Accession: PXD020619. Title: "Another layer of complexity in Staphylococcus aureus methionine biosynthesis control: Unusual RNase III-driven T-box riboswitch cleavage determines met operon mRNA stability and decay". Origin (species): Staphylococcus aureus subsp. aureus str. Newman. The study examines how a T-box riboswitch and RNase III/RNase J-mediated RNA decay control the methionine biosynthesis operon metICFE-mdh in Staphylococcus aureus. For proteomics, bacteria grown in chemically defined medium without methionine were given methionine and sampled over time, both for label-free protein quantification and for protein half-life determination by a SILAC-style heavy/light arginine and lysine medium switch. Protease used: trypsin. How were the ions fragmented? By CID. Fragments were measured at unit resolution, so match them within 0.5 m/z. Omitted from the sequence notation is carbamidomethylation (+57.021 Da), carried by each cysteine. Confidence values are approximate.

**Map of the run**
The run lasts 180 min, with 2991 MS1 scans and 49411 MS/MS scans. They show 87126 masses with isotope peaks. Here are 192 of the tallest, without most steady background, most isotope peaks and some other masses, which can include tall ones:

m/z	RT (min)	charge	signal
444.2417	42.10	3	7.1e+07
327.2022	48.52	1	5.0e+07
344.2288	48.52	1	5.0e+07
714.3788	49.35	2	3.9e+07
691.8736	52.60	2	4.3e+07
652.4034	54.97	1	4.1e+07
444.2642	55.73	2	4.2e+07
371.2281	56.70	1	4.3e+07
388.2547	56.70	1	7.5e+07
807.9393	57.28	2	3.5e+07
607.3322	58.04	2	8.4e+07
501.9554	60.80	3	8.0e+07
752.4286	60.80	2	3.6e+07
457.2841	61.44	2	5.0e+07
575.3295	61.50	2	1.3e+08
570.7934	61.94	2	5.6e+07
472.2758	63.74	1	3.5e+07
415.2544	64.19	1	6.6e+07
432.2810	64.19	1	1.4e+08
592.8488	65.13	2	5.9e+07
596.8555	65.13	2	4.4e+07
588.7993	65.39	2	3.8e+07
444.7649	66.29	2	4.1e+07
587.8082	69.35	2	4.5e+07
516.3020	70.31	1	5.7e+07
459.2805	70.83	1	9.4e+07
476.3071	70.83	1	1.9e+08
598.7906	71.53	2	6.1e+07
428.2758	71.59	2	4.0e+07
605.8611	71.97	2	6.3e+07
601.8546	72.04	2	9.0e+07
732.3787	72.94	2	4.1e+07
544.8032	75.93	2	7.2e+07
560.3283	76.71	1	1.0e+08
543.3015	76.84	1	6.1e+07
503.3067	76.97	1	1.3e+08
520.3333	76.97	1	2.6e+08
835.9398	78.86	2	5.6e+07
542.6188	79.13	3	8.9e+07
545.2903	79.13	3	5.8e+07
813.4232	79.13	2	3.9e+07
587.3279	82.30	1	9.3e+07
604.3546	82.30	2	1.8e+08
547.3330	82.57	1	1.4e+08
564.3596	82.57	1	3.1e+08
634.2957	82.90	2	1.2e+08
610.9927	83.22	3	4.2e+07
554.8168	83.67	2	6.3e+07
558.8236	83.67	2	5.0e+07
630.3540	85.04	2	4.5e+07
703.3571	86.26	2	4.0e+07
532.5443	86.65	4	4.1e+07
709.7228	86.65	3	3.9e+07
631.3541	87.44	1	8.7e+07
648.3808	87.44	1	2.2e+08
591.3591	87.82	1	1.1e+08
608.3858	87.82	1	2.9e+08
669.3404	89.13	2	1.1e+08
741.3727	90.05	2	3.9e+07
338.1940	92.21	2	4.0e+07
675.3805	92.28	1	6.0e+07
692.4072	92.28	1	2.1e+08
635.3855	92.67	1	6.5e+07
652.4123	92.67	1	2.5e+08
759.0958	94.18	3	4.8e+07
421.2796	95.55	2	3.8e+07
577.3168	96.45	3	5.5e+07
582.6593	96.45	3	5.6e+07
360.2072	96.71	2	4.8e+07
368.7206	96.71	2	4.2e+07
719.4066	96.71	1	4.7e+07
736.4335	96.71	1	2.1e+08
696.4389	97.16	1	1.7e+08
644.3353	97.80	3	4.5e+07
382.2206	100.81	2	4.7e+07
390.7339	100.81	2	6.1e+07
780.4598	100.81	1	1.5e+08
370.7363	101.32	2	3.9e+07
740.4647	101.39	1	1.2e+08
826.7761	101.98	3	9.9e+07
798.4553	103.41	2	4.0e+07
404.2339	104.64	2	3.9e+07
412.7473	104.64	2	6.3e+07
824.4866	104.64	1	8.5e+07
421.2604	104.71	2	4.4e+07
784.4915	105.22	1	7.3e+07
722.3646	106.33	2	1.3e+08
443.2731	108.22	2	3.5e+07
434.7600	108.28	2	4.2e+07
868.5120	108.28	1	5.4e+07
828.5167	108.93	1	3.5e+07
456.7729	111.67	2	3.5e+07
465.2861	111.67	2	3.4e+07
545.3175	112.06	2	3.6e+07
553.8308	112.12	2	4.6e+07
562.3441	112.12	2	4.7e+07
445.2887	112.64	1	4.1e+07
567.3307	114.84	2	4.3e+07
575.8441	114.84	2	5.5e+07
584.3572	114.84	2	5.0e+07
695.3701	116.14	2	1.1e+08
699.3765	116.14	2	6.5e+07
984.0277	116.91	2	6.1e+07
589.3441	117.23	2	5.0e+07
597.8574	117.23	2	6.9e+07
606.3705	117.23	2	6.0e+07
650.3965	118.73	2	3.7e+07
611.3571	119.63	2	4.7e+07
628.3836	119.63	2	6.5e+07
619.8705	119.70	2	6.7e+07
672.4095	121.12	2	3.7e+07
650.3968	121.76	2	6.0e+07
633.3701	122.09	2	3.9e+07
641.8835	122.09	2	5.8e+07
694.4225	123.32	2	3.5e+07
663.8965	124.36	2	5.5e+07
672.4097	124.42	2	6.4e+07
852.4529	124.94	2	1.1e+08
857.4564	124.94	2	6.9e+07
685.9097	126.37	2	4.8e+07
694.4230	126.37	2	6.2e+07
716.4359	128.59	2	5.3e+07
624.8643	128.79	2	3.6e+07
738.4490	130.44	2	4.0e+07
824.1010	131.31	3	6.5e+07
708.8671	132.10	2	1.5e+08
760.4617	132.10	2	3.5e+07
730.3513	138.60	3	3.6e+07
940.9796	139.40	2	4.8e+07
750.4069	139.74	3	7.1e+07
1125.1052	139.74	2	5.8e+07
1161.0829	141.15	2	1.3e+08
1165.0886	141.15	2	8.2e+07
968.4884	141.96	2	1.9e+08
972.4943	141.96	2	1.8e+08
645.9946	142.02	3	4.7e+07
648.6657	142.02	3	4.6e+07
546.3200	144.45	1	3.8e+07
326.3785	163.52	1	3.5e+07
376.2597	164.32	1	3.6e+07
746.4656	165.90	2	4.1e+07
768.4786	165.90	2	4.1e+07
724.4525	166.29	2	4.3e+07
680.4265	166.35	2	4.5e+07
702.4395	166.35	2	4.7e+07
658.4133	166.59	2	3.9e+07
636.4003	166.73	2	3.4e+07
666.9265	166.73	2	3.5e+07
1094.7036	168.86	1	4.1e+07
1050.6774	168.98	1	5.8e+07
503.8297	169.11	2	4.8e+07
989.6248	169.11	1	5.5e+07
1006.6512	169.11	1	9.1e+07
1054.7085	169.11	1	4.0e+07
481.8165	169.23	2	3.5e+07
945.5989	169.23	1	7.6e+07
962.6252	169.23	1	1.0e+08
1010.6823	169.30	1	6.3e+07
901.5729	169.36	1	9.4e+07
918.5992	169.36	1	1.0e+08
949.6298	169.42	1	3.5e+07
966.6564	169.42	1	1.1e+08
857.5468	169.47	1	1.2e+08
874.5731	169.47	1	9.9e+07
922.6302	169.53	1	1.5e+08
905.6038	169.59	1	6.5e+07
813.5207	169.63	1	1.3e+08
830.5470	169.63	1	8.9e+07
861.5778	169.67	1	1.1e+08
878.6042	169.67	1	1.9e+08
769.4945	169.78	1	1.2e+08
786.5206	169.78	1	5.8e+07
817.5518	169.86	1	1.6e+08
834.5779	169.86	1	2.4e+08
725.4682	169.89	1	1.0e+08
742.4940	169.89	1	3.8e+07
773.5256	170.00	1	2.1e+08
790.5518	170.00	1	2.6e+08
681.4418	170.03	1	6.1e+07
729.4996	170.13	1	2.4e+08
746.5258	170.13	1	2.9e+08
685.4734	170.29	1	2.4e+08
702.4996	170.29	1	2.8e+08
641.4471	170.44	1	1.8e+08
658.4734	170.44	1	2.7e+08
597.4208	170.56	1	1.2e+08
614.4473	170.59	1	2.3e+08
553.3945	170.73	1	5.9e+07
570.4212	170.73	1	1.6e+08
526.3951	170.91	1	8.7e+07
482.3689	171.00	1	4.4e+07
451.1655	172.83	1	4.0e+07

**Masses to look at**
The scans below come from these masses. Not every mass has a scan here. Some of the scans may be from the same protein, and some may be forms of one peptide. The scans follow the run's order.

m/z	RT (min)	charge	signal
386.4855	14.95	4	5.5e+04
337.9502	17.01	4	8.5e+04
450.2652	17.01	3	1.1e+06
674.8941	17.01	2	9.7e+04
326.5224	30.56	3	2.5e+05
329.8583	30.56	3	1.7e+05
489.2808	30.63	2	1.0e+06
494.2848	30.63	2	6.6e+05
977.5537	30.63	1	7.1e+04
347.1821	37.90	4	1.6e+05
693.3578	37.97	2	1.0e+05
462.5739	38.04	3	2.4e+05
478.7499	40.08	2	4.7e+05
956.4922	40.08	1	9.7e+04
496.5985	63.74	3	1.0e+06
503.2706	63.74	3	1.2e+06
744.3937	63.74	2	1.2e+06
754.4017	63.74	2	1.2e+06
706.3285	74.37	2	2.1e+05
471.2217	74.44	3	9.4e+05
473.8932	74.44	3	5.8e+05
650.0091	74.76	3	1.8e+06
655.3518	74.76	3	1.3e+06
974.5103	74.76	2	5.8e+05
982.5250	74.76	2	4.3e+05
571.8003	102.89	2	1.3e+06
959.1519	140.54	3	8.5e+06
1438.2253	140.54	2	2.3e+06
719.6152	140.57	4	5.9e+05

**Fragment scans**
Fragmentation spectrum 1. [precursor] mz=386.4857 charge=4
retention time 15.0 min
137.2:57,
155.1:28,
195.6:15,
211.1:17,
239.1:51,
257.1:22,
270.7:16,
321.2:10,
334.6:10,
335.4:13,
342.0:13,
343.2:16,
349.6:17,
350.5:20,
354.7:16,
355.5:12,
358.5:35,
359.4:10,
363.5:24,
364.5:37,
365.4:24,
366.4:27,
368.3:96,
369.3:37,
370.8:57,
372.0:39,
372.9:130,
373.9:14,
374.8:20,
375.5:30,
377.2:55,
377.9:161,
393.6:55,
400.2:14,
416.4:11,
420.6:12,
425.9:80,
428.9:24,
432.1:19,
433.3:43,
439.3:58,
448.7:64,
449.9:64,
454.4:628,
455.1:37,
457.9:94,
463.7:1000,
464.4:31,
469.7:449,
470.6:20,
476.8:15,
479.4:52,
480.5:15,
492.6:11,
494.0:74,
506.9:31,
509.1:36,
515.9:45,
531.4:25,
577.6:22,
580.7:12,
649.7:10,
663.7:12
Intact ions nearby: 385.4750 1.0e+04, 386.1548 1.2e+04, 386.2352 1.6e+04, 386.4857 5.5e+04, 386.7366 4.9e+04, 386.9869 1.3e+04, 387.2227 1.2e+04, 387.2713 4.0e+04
Best candidate: R(+10.01)GR(+10.01)PVTGPGNR(+10.01)PLK(+8.01)
Probability: 99%
Peak assignments: [(137.2, "y1-H2O"), (155.1, "y1"), (372.9, "b7++"), (425.9, "b12+++"), (428.9, "y8++"), (457.9, "b13-H2O+++ or b13-NH3+++"), (463.7, "b13+++"), (479.4, "y9++"), (506.9, "b10++"), (531.4, "y4"), (577.6, "y11++")]

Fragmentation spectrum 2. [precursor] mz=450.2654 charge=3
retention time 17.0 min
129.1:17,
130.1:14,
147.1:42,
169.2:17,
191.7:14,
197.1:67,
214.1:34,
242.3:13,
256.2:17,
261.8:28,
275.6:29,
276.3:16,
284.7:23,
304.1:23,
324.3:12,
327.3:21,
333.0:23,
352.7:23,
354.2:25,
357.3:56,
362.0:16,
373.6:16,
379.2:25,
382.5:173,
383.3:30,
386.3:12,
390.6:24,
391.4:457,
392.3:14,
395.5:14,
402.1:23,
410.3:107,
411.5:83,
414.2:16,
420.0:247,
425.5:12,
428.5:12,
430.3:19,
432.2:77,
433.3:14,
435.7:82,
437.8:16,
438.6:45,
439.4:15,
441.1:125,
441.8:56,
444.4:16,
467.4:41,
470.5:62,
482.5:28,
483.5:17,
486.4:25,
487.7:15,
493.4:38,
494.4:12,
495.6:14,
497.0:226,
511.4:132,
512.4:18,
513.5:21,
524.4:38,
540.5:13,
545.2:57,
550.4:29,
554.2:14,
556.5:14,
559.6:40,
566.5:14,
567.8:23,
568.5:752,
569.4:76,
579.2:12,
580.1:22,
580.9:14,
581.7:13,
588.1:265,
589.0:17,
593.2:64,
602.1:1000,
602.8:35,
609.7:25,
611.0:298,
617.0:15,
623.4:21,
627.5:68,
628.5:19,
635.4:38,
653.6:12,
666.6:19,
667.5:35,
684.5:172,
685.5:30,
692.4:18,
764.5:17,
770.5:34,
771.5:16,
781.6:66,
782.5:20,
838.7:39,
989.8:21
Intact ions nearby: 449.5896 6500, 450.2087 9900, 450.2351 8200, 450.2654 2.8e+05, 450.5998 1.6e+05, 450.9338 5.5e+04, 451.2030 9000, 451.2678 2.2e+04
Best candidate: GRPVTGPGNRPLK
Probability: 99%
Peak assignments: [(147.1, "y1"), (214.1, "b2"), (284.7, "b6++"), (357.3, "y3"), (391.4, "y7++"), (410.3, "b4"), (420.0, "y8++"), (470.5, "y9++"), (493.4, "b5-H2O"), (494.4, "b5-H2O iso1"), (497.0, "b10++"), (511.4, "b5"), (512.4, "b5 iso1"), (513.5, "y4"), (550.4, "b6-H2O"), (568.5, "y11++ or b6"), (602.1, "b12++"), (627.5, "y5"), (628.5, "y5 iso1"), (667.5, "y6-NH3"), (684.5, "y6"), (685.5, "y6 iso1"), (781.6, "y7"), (782.5, "y7 iso1"), (838.7, "y8")]

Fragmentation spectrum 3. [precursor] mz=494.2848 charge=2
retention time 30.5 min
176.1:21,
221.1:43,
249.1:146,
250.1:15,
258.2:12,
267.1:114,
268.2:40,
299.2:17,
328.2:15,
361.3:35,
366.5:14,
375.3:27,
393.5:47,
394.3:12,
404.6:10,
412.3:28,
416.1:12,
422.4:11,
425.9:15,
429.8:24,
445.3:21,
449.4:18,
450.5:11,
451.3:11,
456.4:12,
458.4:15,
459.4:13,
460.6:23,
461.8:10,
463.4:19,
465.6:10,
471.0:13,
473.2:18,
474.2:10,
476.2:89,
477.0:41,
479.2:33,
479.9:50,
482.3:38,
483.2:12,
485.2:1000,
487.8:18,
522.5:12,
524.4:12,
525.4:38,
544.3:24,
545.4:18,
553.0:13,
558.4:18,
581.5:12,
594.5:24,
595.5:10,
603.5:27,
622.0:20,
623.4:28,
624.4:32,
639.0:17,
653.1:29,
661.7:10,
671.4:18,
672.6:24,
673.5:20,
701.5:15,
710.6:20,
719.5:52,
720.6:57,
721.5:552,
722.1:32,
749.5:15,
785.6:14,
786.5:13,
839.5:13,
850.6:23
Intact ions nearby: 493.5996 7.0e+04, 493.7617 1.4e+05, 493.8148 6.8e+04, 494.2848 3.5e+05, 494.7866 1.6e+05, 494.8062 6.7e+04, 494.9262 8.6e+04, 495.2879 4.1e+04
Best candidate: EHPVLLNR(+10.01)
Probability: 99%
Peak assignments: [(249.1, "b2-H2O"), (267.1, "b2"), (361.3, "y6++"), (412.3, "y3"), (429.8, "y7++"), (445.3, "b4-H2O"), (485.2, "precursor-H2O++"), (525.4, "y4"), (624.4, "y5"), (721.5, "y6")]

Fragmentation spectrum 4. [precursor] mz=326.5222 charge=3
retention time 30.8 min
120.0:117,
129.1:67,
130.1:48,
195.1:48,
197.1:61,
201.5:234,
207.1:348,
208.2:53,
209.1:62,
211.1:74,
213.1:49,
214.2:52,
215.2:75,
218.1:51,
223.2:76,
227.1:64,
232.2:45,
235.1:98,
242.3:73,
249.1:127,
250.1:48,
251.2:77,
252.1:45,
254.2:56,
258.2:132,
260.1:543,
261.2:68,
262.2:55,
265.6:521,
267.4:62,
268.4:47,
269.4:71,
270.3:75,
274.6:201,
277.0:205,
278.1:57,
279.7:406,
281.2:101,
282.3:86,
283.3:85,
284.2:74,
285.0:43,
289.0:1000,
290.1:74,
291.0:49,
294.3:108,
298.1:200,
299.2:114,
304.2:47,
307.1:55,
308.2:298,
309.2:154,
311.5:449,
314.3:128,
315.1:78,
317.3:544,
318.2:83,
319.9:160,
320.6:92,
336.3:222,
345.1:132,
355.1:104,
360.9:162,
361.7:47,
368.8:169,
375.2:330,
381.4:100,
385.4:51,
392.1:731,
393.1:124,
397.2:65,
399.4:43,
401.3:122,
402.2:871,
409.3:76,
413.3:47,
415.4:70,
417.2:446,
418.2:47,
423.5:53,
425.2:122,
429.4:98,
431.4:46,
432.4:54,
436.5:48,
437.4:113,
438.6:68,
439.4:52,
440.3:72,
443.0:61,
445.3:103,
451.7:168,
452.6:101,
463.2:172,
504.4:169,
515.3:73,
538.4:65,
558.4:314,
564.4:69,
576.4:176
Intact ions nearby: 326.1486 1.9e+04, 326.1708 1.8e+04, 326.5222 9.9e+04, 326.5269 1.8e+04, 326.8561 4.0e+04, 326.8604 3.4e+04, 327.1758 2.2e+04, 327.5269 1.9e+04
Best candidate: EHPVLLNR
Probability: 99%
Peak assignments: [(258.2, "y4++"), (289.0, "y2 or b5++"), (320.6, "precursor-H2O+++"), (336.3, "a3 or b6-H2O++"), (345.1, "b6++"), (402.2, "y3"), (463.2, "b4"), (515.3, "y4"), (576.4, "b5")]

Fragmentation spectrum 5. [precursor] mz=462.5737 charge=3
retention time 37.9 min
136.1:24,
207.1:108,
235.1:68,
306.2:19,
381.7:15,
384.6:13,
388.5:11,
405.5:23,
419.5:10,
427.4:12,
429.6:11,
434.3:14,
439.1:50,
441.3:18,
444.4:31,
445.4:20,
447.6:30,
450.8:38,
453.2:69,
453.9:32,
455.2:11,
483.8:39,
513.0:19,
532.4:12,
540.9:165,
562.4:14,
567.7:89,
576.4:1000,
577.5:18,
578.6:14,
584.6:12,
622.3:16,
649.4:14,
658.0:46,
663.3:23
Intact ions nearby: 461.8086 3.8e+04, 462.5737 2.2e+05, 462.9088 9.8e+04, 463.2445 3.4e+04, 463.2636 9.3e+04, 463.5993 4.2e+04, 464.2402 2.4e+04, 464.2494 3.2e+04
Best candidate: AYANGFVHLHTR
Probability: 99%
Peak assignments: [(136.1, "Imm-Y"), (207.1, "a2 or y3++"), (235.1, "b2"), (439.1, "y11+++"), (483.8, "y8++"), (540.9, "y9++"), (567.7, "y10-H2O++ or y10-NH3++"), (576.4, "y10++"), (658.0, "y11++"), (663.3, "y5")]

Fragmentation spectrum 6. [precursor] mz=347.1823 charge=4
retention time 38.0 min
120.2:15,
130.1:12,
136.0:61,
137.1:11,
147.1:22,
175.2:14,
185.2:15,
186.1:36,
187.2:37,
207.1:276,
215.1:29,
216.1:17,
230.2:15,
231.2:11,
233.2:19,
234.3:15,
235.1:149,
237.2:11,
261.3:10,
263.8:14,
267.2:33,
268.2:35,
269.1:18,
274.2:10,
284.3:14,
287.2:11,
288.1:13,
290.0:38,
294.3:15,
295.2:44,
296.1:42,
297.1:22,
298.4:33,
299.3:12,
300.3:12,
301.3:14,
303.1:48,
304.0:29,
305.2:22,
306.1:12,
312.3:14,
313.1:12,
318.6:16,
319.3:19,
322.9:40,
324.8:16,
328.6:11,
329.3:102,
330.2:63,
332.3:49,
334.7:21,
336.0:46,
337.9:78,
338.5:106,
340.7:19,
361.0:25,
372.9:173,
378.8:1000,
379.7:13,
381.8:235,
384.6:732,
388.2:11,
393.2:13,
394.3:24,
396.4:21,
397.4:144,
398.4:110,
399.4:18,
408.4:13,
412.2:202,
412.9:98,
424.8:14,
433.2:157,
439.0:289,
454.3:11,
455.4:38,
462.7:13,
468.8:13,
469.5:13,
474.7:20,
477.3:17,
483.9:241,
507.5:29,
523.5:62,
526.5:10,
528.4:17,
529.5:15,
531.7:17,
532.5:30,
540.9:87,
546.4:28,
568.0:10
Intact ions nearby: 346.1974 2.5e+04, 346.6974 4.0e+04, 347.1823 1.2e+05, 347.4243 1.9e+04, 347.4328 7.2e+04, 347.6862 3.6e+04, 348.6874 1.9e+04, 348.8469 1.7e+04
The same neutral mass as scan 5, at another charge and at about the same time. The peaks in common include that scan's b2, y8++, y9++ and y11+++.
Best candidate: AYANGFVHLHTR
Probability: 99%
Peak assignments: [(136.0, "Imm-Y"), (207.1, "a2 or y3++"), (235.1, "b2"), (372.9, "y6-H2O++"), (378.8, "y10-H2O+++"), (381.8, "y6++"), (384.6, "y10+++"), (439.0, "y11+++"), (455.4, "y7++"), (483.9, "y8++"), (540.9, "y9++")]

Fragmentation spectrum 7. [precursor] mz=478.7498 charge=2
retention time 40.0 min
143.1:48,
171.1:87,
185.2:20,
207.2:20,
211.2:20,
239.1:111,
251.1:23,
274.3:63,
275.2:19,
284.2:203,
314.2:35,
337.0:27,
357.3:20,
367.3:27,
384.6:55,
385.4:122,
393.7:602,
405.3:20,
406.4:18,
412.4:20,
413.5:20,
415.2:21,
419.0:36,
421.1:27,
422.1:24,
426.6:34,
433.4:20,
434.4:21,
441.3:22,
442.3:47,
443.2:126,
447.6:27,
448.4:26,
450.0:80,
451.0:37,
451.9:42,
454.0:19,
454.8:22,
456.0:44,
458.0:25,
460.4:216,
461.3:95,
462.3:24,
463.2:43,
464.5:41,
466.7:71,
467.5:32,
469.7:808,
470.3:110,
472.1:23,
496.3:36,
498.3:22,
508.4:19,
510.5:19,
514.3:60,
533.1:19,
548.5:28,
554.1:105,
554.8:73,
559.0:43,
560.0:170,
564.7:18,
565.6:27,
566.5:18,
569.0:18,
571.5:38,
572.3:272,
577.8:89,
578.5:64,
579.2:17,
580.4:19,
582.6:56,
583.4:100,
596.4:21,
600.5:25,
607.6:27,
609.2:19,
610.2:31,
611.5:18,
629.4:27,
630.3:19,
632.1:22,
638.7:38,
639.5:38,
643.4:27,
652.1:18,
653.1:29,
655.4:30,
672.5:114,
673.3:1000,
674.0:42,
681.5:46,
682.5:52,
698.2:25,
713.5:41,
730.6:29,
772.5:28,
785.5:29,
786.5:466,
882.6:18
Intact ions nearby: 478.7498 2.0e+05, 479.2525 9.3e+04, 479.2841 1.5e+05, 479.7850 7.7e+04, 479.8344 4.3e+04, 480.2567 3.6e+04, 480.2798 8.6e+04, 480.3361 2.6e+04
Best candidate: GLITEEER(+10.01)
Probability: 99%
Peak assignments: [(143.1, "a2"), (171.1, "b2"), (185.2, "y1"), (284.2, "b3"), (314.2, "y2"), (367.3, "b4-H2O"), (385.4, "b4"), (393.7, "y6++"), (443.2, "y3"), (469.7, "precursor-H2O++"), (496.3, "b5-H2O"), (514.3, "b5"), (572.3, "y4"), (643.4, "b6"), (655.4, "y5-H2O"), (673.3, "y5"), (772.5, "b7"), (786.5, "y6")]

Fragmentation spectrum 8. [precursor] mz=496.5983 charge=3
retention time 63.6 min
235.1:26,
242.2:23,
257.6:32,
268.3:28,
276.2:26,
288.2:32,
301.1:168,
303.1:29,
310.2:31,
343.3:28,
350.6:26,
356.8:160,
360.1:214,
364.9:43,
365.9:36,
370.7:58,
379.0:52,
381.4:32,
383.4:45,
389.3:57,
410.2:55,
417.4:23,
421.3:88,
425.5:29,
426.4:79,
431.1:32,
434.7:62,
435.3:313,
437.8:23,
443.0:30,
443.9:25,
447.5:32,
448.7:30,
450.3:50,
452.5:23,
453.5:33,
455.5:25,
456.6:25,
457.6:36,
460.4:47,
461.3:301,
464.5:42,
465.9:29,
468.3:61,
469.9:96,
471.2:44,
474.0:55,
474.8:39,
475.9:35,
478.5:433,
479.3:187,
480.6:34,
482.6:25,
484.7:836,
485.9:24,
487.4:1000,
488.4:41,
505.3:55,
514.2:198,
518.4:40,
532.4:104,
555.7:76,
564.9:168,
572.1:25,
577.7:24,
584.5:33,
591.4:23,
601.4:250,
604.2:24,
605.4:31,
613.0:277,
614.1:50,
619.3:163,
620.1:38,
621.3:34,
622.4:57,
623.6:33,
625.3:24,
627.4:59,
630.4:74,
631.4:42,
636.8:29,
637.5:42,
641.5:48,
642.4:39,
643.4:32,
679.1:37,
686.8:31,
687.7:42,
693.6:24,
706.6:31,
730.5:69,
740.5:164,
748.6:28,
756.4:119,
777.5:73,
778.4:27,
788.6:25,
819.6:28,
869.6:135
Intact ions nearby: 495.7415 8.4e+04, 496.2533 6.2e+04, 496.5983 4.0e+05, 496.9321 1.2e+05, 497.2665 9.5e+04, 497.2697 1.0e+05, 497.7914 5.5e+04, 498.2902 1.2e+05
Best candidate: LLRDELESATGQR
Probability: 99%
Peak assignments: [(303.1, "y2"), (360.1, "y3"), (383.4, "b3"), (421.3, "y11+++"), (435.3, "b7++"), (461.3, "y4"), (469.9, "b8-H2O++"), (478.5, "b8++"), (514.2, "b9++ or y5-H2O"), (532.4, "y5"), (564.9, "b10++"), (601.4, "y6-H2O"), (619.3, "y6"), (620.1, "y6 iso1"), (627.4, "b5"), (740.5, "b6"), (869.6, "b7")]

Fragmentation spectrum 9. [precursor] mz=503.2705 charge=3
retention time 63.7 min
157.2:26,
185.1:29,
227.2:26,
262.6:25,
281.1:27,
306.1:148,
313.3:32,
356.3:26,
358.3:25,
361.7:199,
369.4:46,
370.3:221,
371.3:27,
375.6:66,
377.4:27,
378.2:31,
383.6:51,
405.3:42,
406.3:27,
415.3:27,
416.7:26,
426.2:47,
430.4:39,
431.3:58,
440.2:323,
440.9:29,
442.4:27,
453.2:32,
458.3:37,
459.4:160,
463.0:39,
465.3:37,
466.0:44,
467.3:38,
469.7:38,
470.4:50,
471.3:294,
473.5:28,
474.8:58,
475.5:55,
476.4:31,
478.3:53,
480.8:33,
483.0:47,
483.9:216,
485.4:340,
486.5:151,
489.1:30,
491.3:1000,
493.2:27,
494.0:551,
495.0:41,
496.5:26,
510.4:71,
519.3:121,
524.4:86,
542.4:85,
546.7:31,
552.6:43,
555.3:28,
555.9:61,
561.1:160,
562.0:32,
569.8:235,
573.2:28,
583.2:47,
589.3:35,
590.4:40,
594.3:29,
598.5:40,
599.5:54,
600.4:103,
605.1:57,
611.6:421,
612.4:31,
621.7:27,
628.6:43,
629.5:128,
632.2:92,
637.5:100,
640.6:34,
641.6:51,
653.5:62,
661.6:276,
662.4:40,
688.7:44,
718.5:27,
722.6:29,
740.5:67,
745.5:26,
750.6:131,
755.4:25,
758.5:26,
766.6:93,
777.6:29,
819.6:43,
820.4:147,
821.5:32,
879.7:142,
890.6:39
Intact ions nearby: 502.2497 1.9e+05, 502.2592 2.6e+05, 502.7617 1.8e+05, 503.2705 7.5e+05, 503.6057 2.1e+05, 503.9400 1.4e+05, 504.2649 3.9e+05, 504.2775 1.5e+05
Best candidate: LLR(+10.01)DELESATGQR(+10.01)
Probability: 99%
Peak assignments: [(185.1, "y1"), (313.3, "y2"), (370.3, "y3"), (371.3, "y3 iso1"), (440.2, "b7++"), (471.3, "y4"), (483.9, "b8++"), (519.3, "b9++"), (524.4, "y5-H2O"), (542.4, "y5"), (561.1, "b10-H2O++"), (569.8, "b10++"), (629.5, "y6"), (637.5, "b5"), (750.6, "b6"), (758.5, "y7"), (879.7, "b7")]

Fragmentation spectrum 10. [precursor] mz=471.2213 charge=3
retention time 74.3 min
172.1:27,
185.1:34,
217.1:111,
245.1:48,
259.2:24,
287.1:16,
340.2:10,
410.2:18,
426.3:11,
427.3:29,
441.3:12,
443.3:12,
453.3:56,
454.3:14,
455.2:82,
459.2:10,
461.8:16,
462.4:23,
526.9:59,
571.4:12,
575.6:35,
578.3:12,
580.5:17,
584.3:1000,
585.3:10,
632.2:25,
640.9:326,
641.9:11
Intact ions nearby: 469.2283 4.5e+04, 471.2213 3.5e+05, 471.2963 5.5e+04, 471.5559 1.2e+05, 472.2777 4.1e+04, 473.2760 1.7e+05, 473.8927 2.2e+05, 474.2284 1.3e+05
Best candidate: MIDVNNFHYMK
Probability: 99%
Peak assignments: [(217.1, "a2"), (245.1, "b2"), (526.9, "y8++"), (584.3, "y9++"), (640.9, "y10++")]

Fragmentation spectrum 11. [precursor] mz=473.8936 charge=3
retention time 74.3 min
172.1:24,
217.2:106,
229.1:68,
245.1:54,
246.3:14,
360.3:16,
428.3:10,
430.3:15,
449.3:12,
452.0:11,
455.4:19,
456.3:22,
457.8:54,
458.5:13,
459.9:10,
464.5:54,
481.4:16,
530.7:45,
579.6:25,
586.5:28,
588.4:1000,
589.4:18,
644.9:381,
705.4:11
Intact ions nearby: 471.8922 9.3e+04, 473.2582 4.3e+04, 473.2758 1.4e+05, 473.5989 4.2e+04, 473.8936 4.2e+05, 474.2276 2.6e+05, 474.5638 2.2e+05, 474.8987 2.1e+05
Relative to scan 10, this peptide measures about 8.02 Da heavier. The peaks in common include that scan's b2. Shifted by that mass, divided by the ion's charge: scan 10's y8++ to 530.7, y9++ to 588.4, y10++ to 644.9.
Best candidate: MIDVNNFHYMK(+8.01)
Probability: 99%
Peak assignments: [(217.2, "a2"), (245.1, "b2"), (530.7, "y8++"), (586.5, "y4"), (588.4, "y9++"), (644.9, "y10++")]

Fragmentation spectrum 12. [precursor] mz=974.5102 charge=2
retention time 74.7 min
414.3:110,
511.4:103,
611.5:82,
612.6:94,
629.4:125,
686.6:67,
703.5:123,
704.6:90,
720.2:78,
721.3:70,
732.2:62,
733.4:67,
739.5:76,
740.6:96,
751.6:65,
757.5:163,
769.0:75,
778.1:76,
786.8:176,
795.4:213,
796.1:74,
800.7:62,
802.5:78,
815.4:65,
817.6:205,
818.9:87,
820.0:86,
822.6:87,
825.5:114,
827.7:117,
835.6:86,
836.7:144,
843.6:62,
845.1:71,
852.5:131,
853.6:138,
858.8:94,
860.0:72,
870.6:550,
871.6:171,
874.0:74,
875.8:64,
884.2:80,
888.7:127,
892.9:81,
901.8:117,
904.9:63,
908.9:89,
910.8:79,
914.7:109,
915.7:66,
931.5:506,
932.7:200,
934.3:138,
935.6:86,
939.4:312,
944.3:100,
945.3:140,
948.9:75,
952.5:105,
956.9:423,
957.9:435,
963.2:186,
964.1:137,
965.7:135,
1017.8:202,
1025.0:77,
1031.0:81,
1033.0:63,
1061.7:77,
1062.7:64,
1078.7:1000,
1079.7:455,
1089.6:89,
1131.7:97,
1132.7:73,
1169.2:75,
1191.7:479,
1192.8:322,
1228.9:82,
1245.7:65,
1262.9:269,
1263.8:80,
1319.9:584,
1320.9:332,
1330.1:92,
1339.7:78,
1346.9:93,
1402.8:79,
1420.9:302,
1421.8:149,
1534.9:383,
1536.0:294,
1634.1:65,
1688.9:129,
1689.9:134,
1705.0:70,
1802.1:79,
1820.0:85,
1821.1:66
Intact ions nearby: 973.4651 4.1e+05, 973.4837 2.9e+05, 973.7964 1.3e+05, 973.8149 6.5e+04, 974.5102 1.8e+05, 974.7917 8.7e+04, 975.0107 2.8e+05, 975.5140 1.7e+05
Best candidate: KDAVNTGAIFNNTNEVLK
Probability: 99%
Peak assignments: [(414.3, "b4"), (511.4, "b5-NH3"), (611.5, "b6-H2O"), (612.6, "b6-NH3"), (629.4, "b6"), (703.5, "y6"), (739.5, "b8-H2O"), (740.6, "b8-NH3"), (757.5, "b8"), (817.6, "y7"), (852.5, "b9-H2O"), (870.6, "b9"), (871.6, "b9 iso1"), (901.8, "b17++ or y17-H2O++"), (910.8, "y17++"), (931.5, "y8"), (932.7, "y8 iso1"), (965.7, "precursor-H2O++"), (1017.8, "b10"), (1061.7, "y9-NH3"), (1062.7, "y9-NH3 iso1"), (1078.7, "y9"), (1079.7, "y9 iso1"), (1131.7, "b11"), (1132.7, "b11 iso1"), (1191.7, "y10"), (1192.8, "y10 iso1"), (1262.9, "y11"), (1263.8, "y11 iso1"), (1319.9, "y12"), (1320.9, "y12 iso1"), (1346.9, "b13"), (1402.8, "y13-H2O"), (1420.9, "y13"), (1421.8, "y13 iso1"), (1534.9, "y14"), (1536.0, "y14 iso1"), (1634.1, "y15"), (1688.9, "b16"), (1689.9, "b16 iso1"), (1705.0, "y16"), (1820.0, "y17"), (1821.1, "y17 iso1")]

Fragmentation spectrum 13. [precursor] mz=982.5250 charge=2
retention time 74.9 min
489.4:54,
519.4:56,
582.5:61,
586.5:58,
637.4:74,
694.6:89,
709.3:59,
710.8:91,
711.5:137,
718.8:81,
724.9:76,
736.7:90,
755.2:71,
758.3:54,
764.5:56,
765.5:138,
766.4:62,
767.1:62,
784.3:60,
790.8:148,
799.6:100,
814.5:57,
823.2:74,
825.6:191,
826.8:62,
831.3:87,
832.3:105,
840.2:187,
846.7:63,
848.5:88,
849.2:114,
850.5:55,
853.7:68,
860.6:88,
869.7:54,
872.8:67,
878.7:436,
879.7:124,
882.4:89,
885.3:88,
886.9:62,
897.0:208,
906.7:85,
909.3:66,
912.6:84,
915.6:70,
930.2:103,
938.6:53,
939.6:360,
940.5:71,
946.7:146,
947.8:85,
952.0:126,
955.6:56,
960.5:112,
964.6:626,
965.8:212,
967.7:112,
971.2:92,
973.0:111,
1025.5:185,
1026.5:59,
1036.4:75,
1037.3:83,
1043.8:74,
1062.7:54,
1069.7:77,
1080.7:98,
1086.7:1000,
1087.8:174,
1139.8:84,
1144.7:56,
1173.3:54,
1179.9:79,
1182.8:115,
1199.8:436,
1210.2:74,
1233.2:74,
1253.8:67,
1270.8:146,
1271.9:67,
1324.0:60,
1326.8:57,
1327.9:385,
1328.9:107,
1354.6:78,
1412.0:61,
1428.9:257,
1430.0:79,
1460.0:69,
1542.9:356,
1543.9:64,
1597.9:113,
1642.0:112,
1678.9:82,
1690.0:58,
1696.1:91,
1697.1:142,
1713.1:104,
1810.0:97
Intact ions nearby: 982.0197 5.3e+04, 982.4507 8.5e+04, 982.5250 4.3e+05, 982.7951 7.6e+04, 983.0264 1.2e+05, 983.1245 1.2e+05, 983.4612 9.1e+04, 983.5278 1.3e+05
Best candidate: K(+8.01)DAVNTGAIFNNTNEVLK(+8.01)
Probability: 99%
Peak assignments: [(519.4, "b5-NH3"), (637.4, "b6"), (694.6, "b7"), (711.5, "y6"), (765.5, "b8"), (766.4, "b8 iso1"), (799.6, "b15++"), (825.6, "y7"), (849.2, "b16++"), (860.6, "b9-H2O"), (878.7, "b9"), (879.7, "b9 iso1"), (939.6, "y8"), (940.5, "y8 iso1"), (1069.7, "y9-NH3"), (1086.7, "y9"), (1087.8, "y9 iso1"), (1139.8, "b11"), (1182.8, "y10-NH3"), (1199.8, "y10"), (1270.8, "y11"), (1271.9, "y11 iso1"), (1326.8, "a13"), (1327.9, "y12"), (1328.9, "y12 iso1"), (1428.9, "y13"), (1430.0, "y13 iso1"), (1542.9, "y14"), (1543.9, "y14 iso1"), (1597.9, "b15"), (1642.0, "y15"), (1678.9, "b16-H2O"), (1696.1, "y16-NH3"), (1697.1, "b16"), (1713.1, "y16"), (1810.0, "b17")]

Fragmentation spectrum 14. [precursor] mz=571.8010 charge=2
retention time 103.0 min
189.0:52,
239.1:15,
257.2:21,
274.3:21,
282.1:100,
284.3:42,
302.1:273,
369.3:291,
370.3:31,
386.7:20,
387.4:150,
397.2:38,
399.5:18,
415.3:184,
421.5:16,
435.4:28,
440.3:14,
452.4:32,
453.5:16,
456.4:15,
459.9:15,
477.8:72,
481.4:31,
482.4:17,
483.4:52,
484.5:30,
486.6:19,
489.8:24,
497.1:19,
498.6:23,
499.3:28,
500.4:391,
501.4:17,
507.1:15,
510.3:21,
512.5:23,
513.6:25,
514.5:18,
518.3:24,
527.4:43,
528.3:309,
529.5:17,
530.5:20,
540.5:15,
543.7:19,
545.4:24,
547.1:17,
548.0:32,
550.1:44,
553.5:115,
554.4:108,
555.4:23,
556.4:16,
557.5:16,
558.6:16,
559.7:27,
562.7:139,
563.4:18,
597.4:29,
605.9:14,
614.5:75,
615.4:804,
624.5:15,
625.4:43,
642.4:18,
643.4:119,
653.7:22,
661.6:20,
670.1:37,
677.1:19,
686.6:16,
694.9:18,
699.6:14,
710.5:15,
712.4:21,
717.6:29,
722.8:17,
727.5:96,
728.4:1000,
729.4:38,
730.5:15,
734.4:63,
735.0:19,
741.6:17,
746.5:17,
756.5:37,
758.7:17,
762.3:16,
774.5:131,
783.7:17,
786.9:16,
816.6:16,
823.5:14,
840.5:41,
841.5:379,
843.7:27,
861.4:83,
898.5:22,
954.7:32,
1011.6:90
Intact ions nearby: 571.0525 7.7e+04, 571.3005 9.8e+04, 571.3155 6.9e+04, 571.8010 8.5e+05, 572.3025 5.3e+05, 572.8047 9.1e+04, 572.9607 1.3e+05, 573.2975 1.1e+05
Best candidate: MGLLLDMSPR(+10.01)
Probability: 99%
Peak assignments: [(274.3, "a3"), (282.1, "y2"), (284.3, "b3-H2O"), (302.1, "b3"), (369.3, "y3"), (370.3, "y3 iso1"), (387.4, "a4"), (397.2, "b4-H2O"), (415.3, "b4"), (500.4, "y4"), (501.4, "y4 iso1"), (510.3, "b5-H2O"), (528.3, "b5"), (529.5, "b5 iso1"), (562.7, "precursor-H2O++"), (597.4, "y5-H2O"), (615.4, "y5"), (625.4, "b6-H2O"), (643.4, "b6"), (728.4, "y6"), (729.4, "y6 iso1"), (756.5, "b7-H2O"), (774.5, "b7"), (841.5, "y7"), (861.4, "b8"), (954.7, "y8"), (1011.6, "y9")]

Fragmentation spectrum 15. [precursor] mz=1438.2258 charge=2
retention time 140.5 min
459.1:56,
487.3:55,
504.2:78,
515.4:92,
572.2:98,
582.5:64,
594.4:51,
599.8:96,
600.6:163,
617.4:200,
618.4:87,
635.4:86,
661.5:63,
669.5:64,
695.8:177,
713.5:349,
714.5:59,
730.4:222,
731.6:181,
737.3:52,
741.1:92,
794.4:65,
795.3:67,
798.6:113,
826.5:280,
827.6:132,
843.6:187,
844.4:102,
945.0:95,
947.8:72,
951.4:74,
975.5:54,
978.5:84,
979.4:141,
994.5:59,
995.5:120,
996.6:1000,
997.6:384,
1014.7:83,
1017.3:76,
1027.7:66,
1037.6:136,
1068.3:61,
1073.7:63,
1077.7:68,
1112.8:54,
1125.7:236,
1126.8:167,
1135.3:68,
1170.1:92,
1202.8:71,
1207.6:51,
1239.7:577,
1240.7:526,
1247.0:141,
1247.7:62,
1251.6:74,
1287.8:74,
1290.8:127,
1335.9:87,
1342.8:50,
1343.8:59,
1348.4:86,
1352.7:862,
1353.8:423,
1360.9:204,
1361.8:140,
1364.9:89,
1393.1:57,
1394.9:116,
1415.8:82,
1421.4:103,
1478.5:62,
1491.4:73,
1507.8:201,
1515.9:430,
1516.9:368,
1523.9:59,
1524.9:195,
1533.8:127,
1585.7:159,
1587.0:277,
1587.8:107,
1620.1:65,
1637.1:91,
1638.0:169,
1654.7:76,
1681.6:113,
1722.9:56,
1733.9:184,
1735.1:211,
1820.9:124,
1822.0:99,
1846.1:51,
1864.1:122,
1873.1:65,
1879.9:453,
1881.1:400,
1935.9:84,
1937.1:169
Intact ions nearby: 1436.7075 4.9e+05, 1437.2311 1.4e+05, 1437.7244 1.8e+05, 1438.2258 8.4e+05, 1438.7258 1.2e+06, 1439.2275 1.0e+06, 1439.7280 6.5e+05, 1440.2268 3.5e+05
Best candidate: IIFNEIIPDSFAYINEPTQENLER(+10.01)
Probability: 99%
Peak assignments: [(600.6, "b5-NH3"), (617.4, "b5"), (618.4, "b5 iso1"), (713.5, "b6-NH3"), (714.5, "b6-NH3 iso1"), (730.4, "b6"), (798.6, "y6"), (826.5, "b7-NH3"), (827.6, "b7-NH3 iso1"), (843.6, "b7"), (844.4, "b7 iso1"), (996.6, "y8"), (997.6, "y8 iso1"), (1017.3, "y17++"), (1027.7, "a9"), (1037.6, "b9-H2O"), (1073.7, "y18++"), (1125.7, "y9 or b10-NH3"), (1239.7, "y10"), (1240.7, "y10 iso1"), (1342.8, "b12-H2O"), (1343.8, "b12-NH3"), (1352.7, "y11"), (1353.8, "y11 iso1"), (1360.9, "b12"), (1361.8, "b12 iso1"), (1515.9, "y12"), (1516.9, "y12 iso1"), (1523.9, "b13"), (1587.0, "y13"), (1587.8, "y13 iso1"), (1637.1, "b14"), (1733.9, "y14"), (1735.1, "y14 iso1"), (1820.9, "y15"), (1822.0, "y15 iso1"), (1879.9, "b16"), (1881.1, "b16 iso1"), (1935.9, "y16")]

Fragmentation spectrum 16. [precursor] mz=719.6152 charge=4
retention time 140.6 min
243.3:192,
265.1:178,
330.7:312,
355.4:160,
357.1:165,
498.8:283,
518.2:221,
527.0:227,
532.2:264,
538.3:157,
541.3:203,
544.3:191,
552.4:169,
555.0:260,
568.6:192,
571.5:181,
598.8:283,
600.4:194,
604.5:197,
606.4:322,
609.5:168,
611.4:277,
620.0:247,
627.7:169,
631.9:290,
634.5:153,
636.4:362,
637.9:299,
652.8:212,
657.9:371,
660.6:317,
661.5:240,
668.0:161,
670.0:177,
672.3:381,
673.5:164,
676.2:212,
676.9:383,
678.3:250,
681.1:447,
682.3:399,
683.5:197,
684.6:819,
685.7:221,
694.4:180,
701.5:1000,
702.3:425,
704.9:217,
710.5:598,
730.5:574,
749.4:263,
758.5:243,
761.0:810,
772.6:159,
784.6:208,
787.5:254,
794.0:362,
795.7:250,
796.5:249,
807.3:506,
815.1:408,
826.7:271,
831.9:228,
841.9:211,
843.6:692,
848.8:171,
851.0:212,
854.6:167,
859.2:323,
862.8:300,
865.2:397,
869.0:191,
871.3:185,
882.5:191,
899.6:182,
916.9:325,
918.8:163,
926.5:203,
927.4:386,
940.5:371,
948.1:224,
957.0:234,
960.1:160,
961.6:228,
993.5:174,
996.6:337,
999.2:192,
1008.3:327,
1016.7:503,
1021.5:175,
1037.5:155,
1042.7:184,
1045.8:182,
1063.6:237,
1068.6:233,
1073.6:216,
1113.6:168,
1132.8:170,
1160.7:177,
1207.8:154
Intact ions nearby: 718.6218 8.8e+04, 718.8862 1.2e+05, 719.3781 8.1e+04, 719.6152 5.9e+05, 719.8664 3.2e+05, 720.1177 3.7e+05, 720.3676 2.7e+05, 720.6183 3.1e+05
The same neutral mass as scan 15, in a different charge state and at about the same time. Shared peaks include that scan's b6, b7, y8 and y18++.
Best candidate: IIFNEIIPDSFAYINEPTQENLER(+10.01)
Probability: 90%
Peak assignments: [(541.3, "y4"), (600.4, "b5-NH3"), (681.1, "b12++"), (730.5, "b6"), (758.5, "y12++"), (794.0, "y13++"), (843.6, "b7"), (899.6, "y7"), (940.5, "b8 or b16++"), (996.6, "y8"), (1073.6, "y18++")]

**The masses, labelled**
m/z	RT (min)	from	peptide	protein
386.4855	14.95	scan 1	R(+10.01)GR(+10.01)PVTGPGNR(+10.01)PLK(+8.01)	rpoC
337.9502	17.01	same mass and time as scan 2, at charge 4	GRPVTGPGNRPLK	rpoC
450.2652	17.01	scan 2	GRPVTGPGNRPLK	rpoC
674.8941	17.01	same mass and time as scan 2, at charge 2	GRPVTGPGNRPLK	rpoC
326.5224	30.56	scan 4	EHPVLLNR	rpoC
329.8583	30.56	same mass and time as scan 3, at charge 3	EHPVLLNR(+10.01)	rpoC
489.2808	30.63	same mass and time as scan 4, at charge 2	EHPVLLNR	rpoC
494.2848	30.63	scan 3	EHPVLLNR(+10.01)	rpoC
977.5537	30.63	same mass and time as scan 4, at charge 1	EHPVLLNR	rpoC
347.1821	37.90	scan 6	AYANGFVHLHTR	rpoC
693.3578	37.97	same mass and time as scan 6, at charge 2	AYANGFVHLHTR	rpoC
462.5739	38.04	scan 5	AYANGFVHLHTR	rpoC
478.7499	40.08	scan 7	GLITEEER(+10.01)	rpoC
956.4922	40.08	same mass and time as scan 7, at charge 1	GLITEEER(+10.01)	rpoC
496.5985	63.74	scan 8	LLRDELESATGQR	rpoC
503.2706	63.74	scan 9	LLR(+10.01)DELESATGQR(+10.01)	rpoC
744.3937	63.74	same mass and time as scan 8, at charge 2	LLRDELESATGQR	rpoC
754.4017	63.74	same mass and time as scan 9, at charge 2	LLR(+10.01)DELESATGQR(+10.01)	rpoC
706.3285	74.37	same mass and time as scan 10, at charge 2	MIDVNNFHYMK	rpoC
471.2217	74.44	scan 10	MIDVNNFHYMK	rpoC
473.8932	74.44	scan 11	MIDVNNFHYMK(+8.01)	rpoC
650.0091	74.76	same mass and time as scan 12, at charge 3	KDAVNTGAIFNNTNEVLK	rpoC
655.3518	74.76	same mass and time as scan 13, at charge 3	K(+8.01)DAVNTGAIFNNTNEVLK(+8.01)	rpoC
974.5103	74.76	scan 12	KDAVNTGAIFNNTNEVLK	rpoC
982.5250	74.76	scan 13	K(+8.01)DAVNTGAIFNNTNEVLK(+8.01)	rpoC
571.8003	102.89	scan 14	MGLLLDMSPR(+10.01)	rpoC
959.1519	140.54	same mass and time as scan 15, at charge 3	IIFNEIIPDSFAYINEPTQENLER(+10.01)	rpoC
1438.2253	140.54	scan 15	IIFNEIIPDSFAYINEPTQENLER(+10.01)	rpoC
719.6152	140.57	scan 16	IIFNEIIPDSFAYINEPTQENLER(+10.01)	rpoC

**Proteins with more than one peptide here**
- Scans 1, 2, 3, 4, 5, 6, 7, 8, 9, 10, 11, 12, 13, 14, 15 and 16: 10 peptides of DNA-directed RNA polymerase subunit beta' (rpoC, P60284). These scans cover residues 1-11, 114-123, 190-202, 301-314, 407-414, 507-536, 565-588 and 694-701 of its 1207 residues.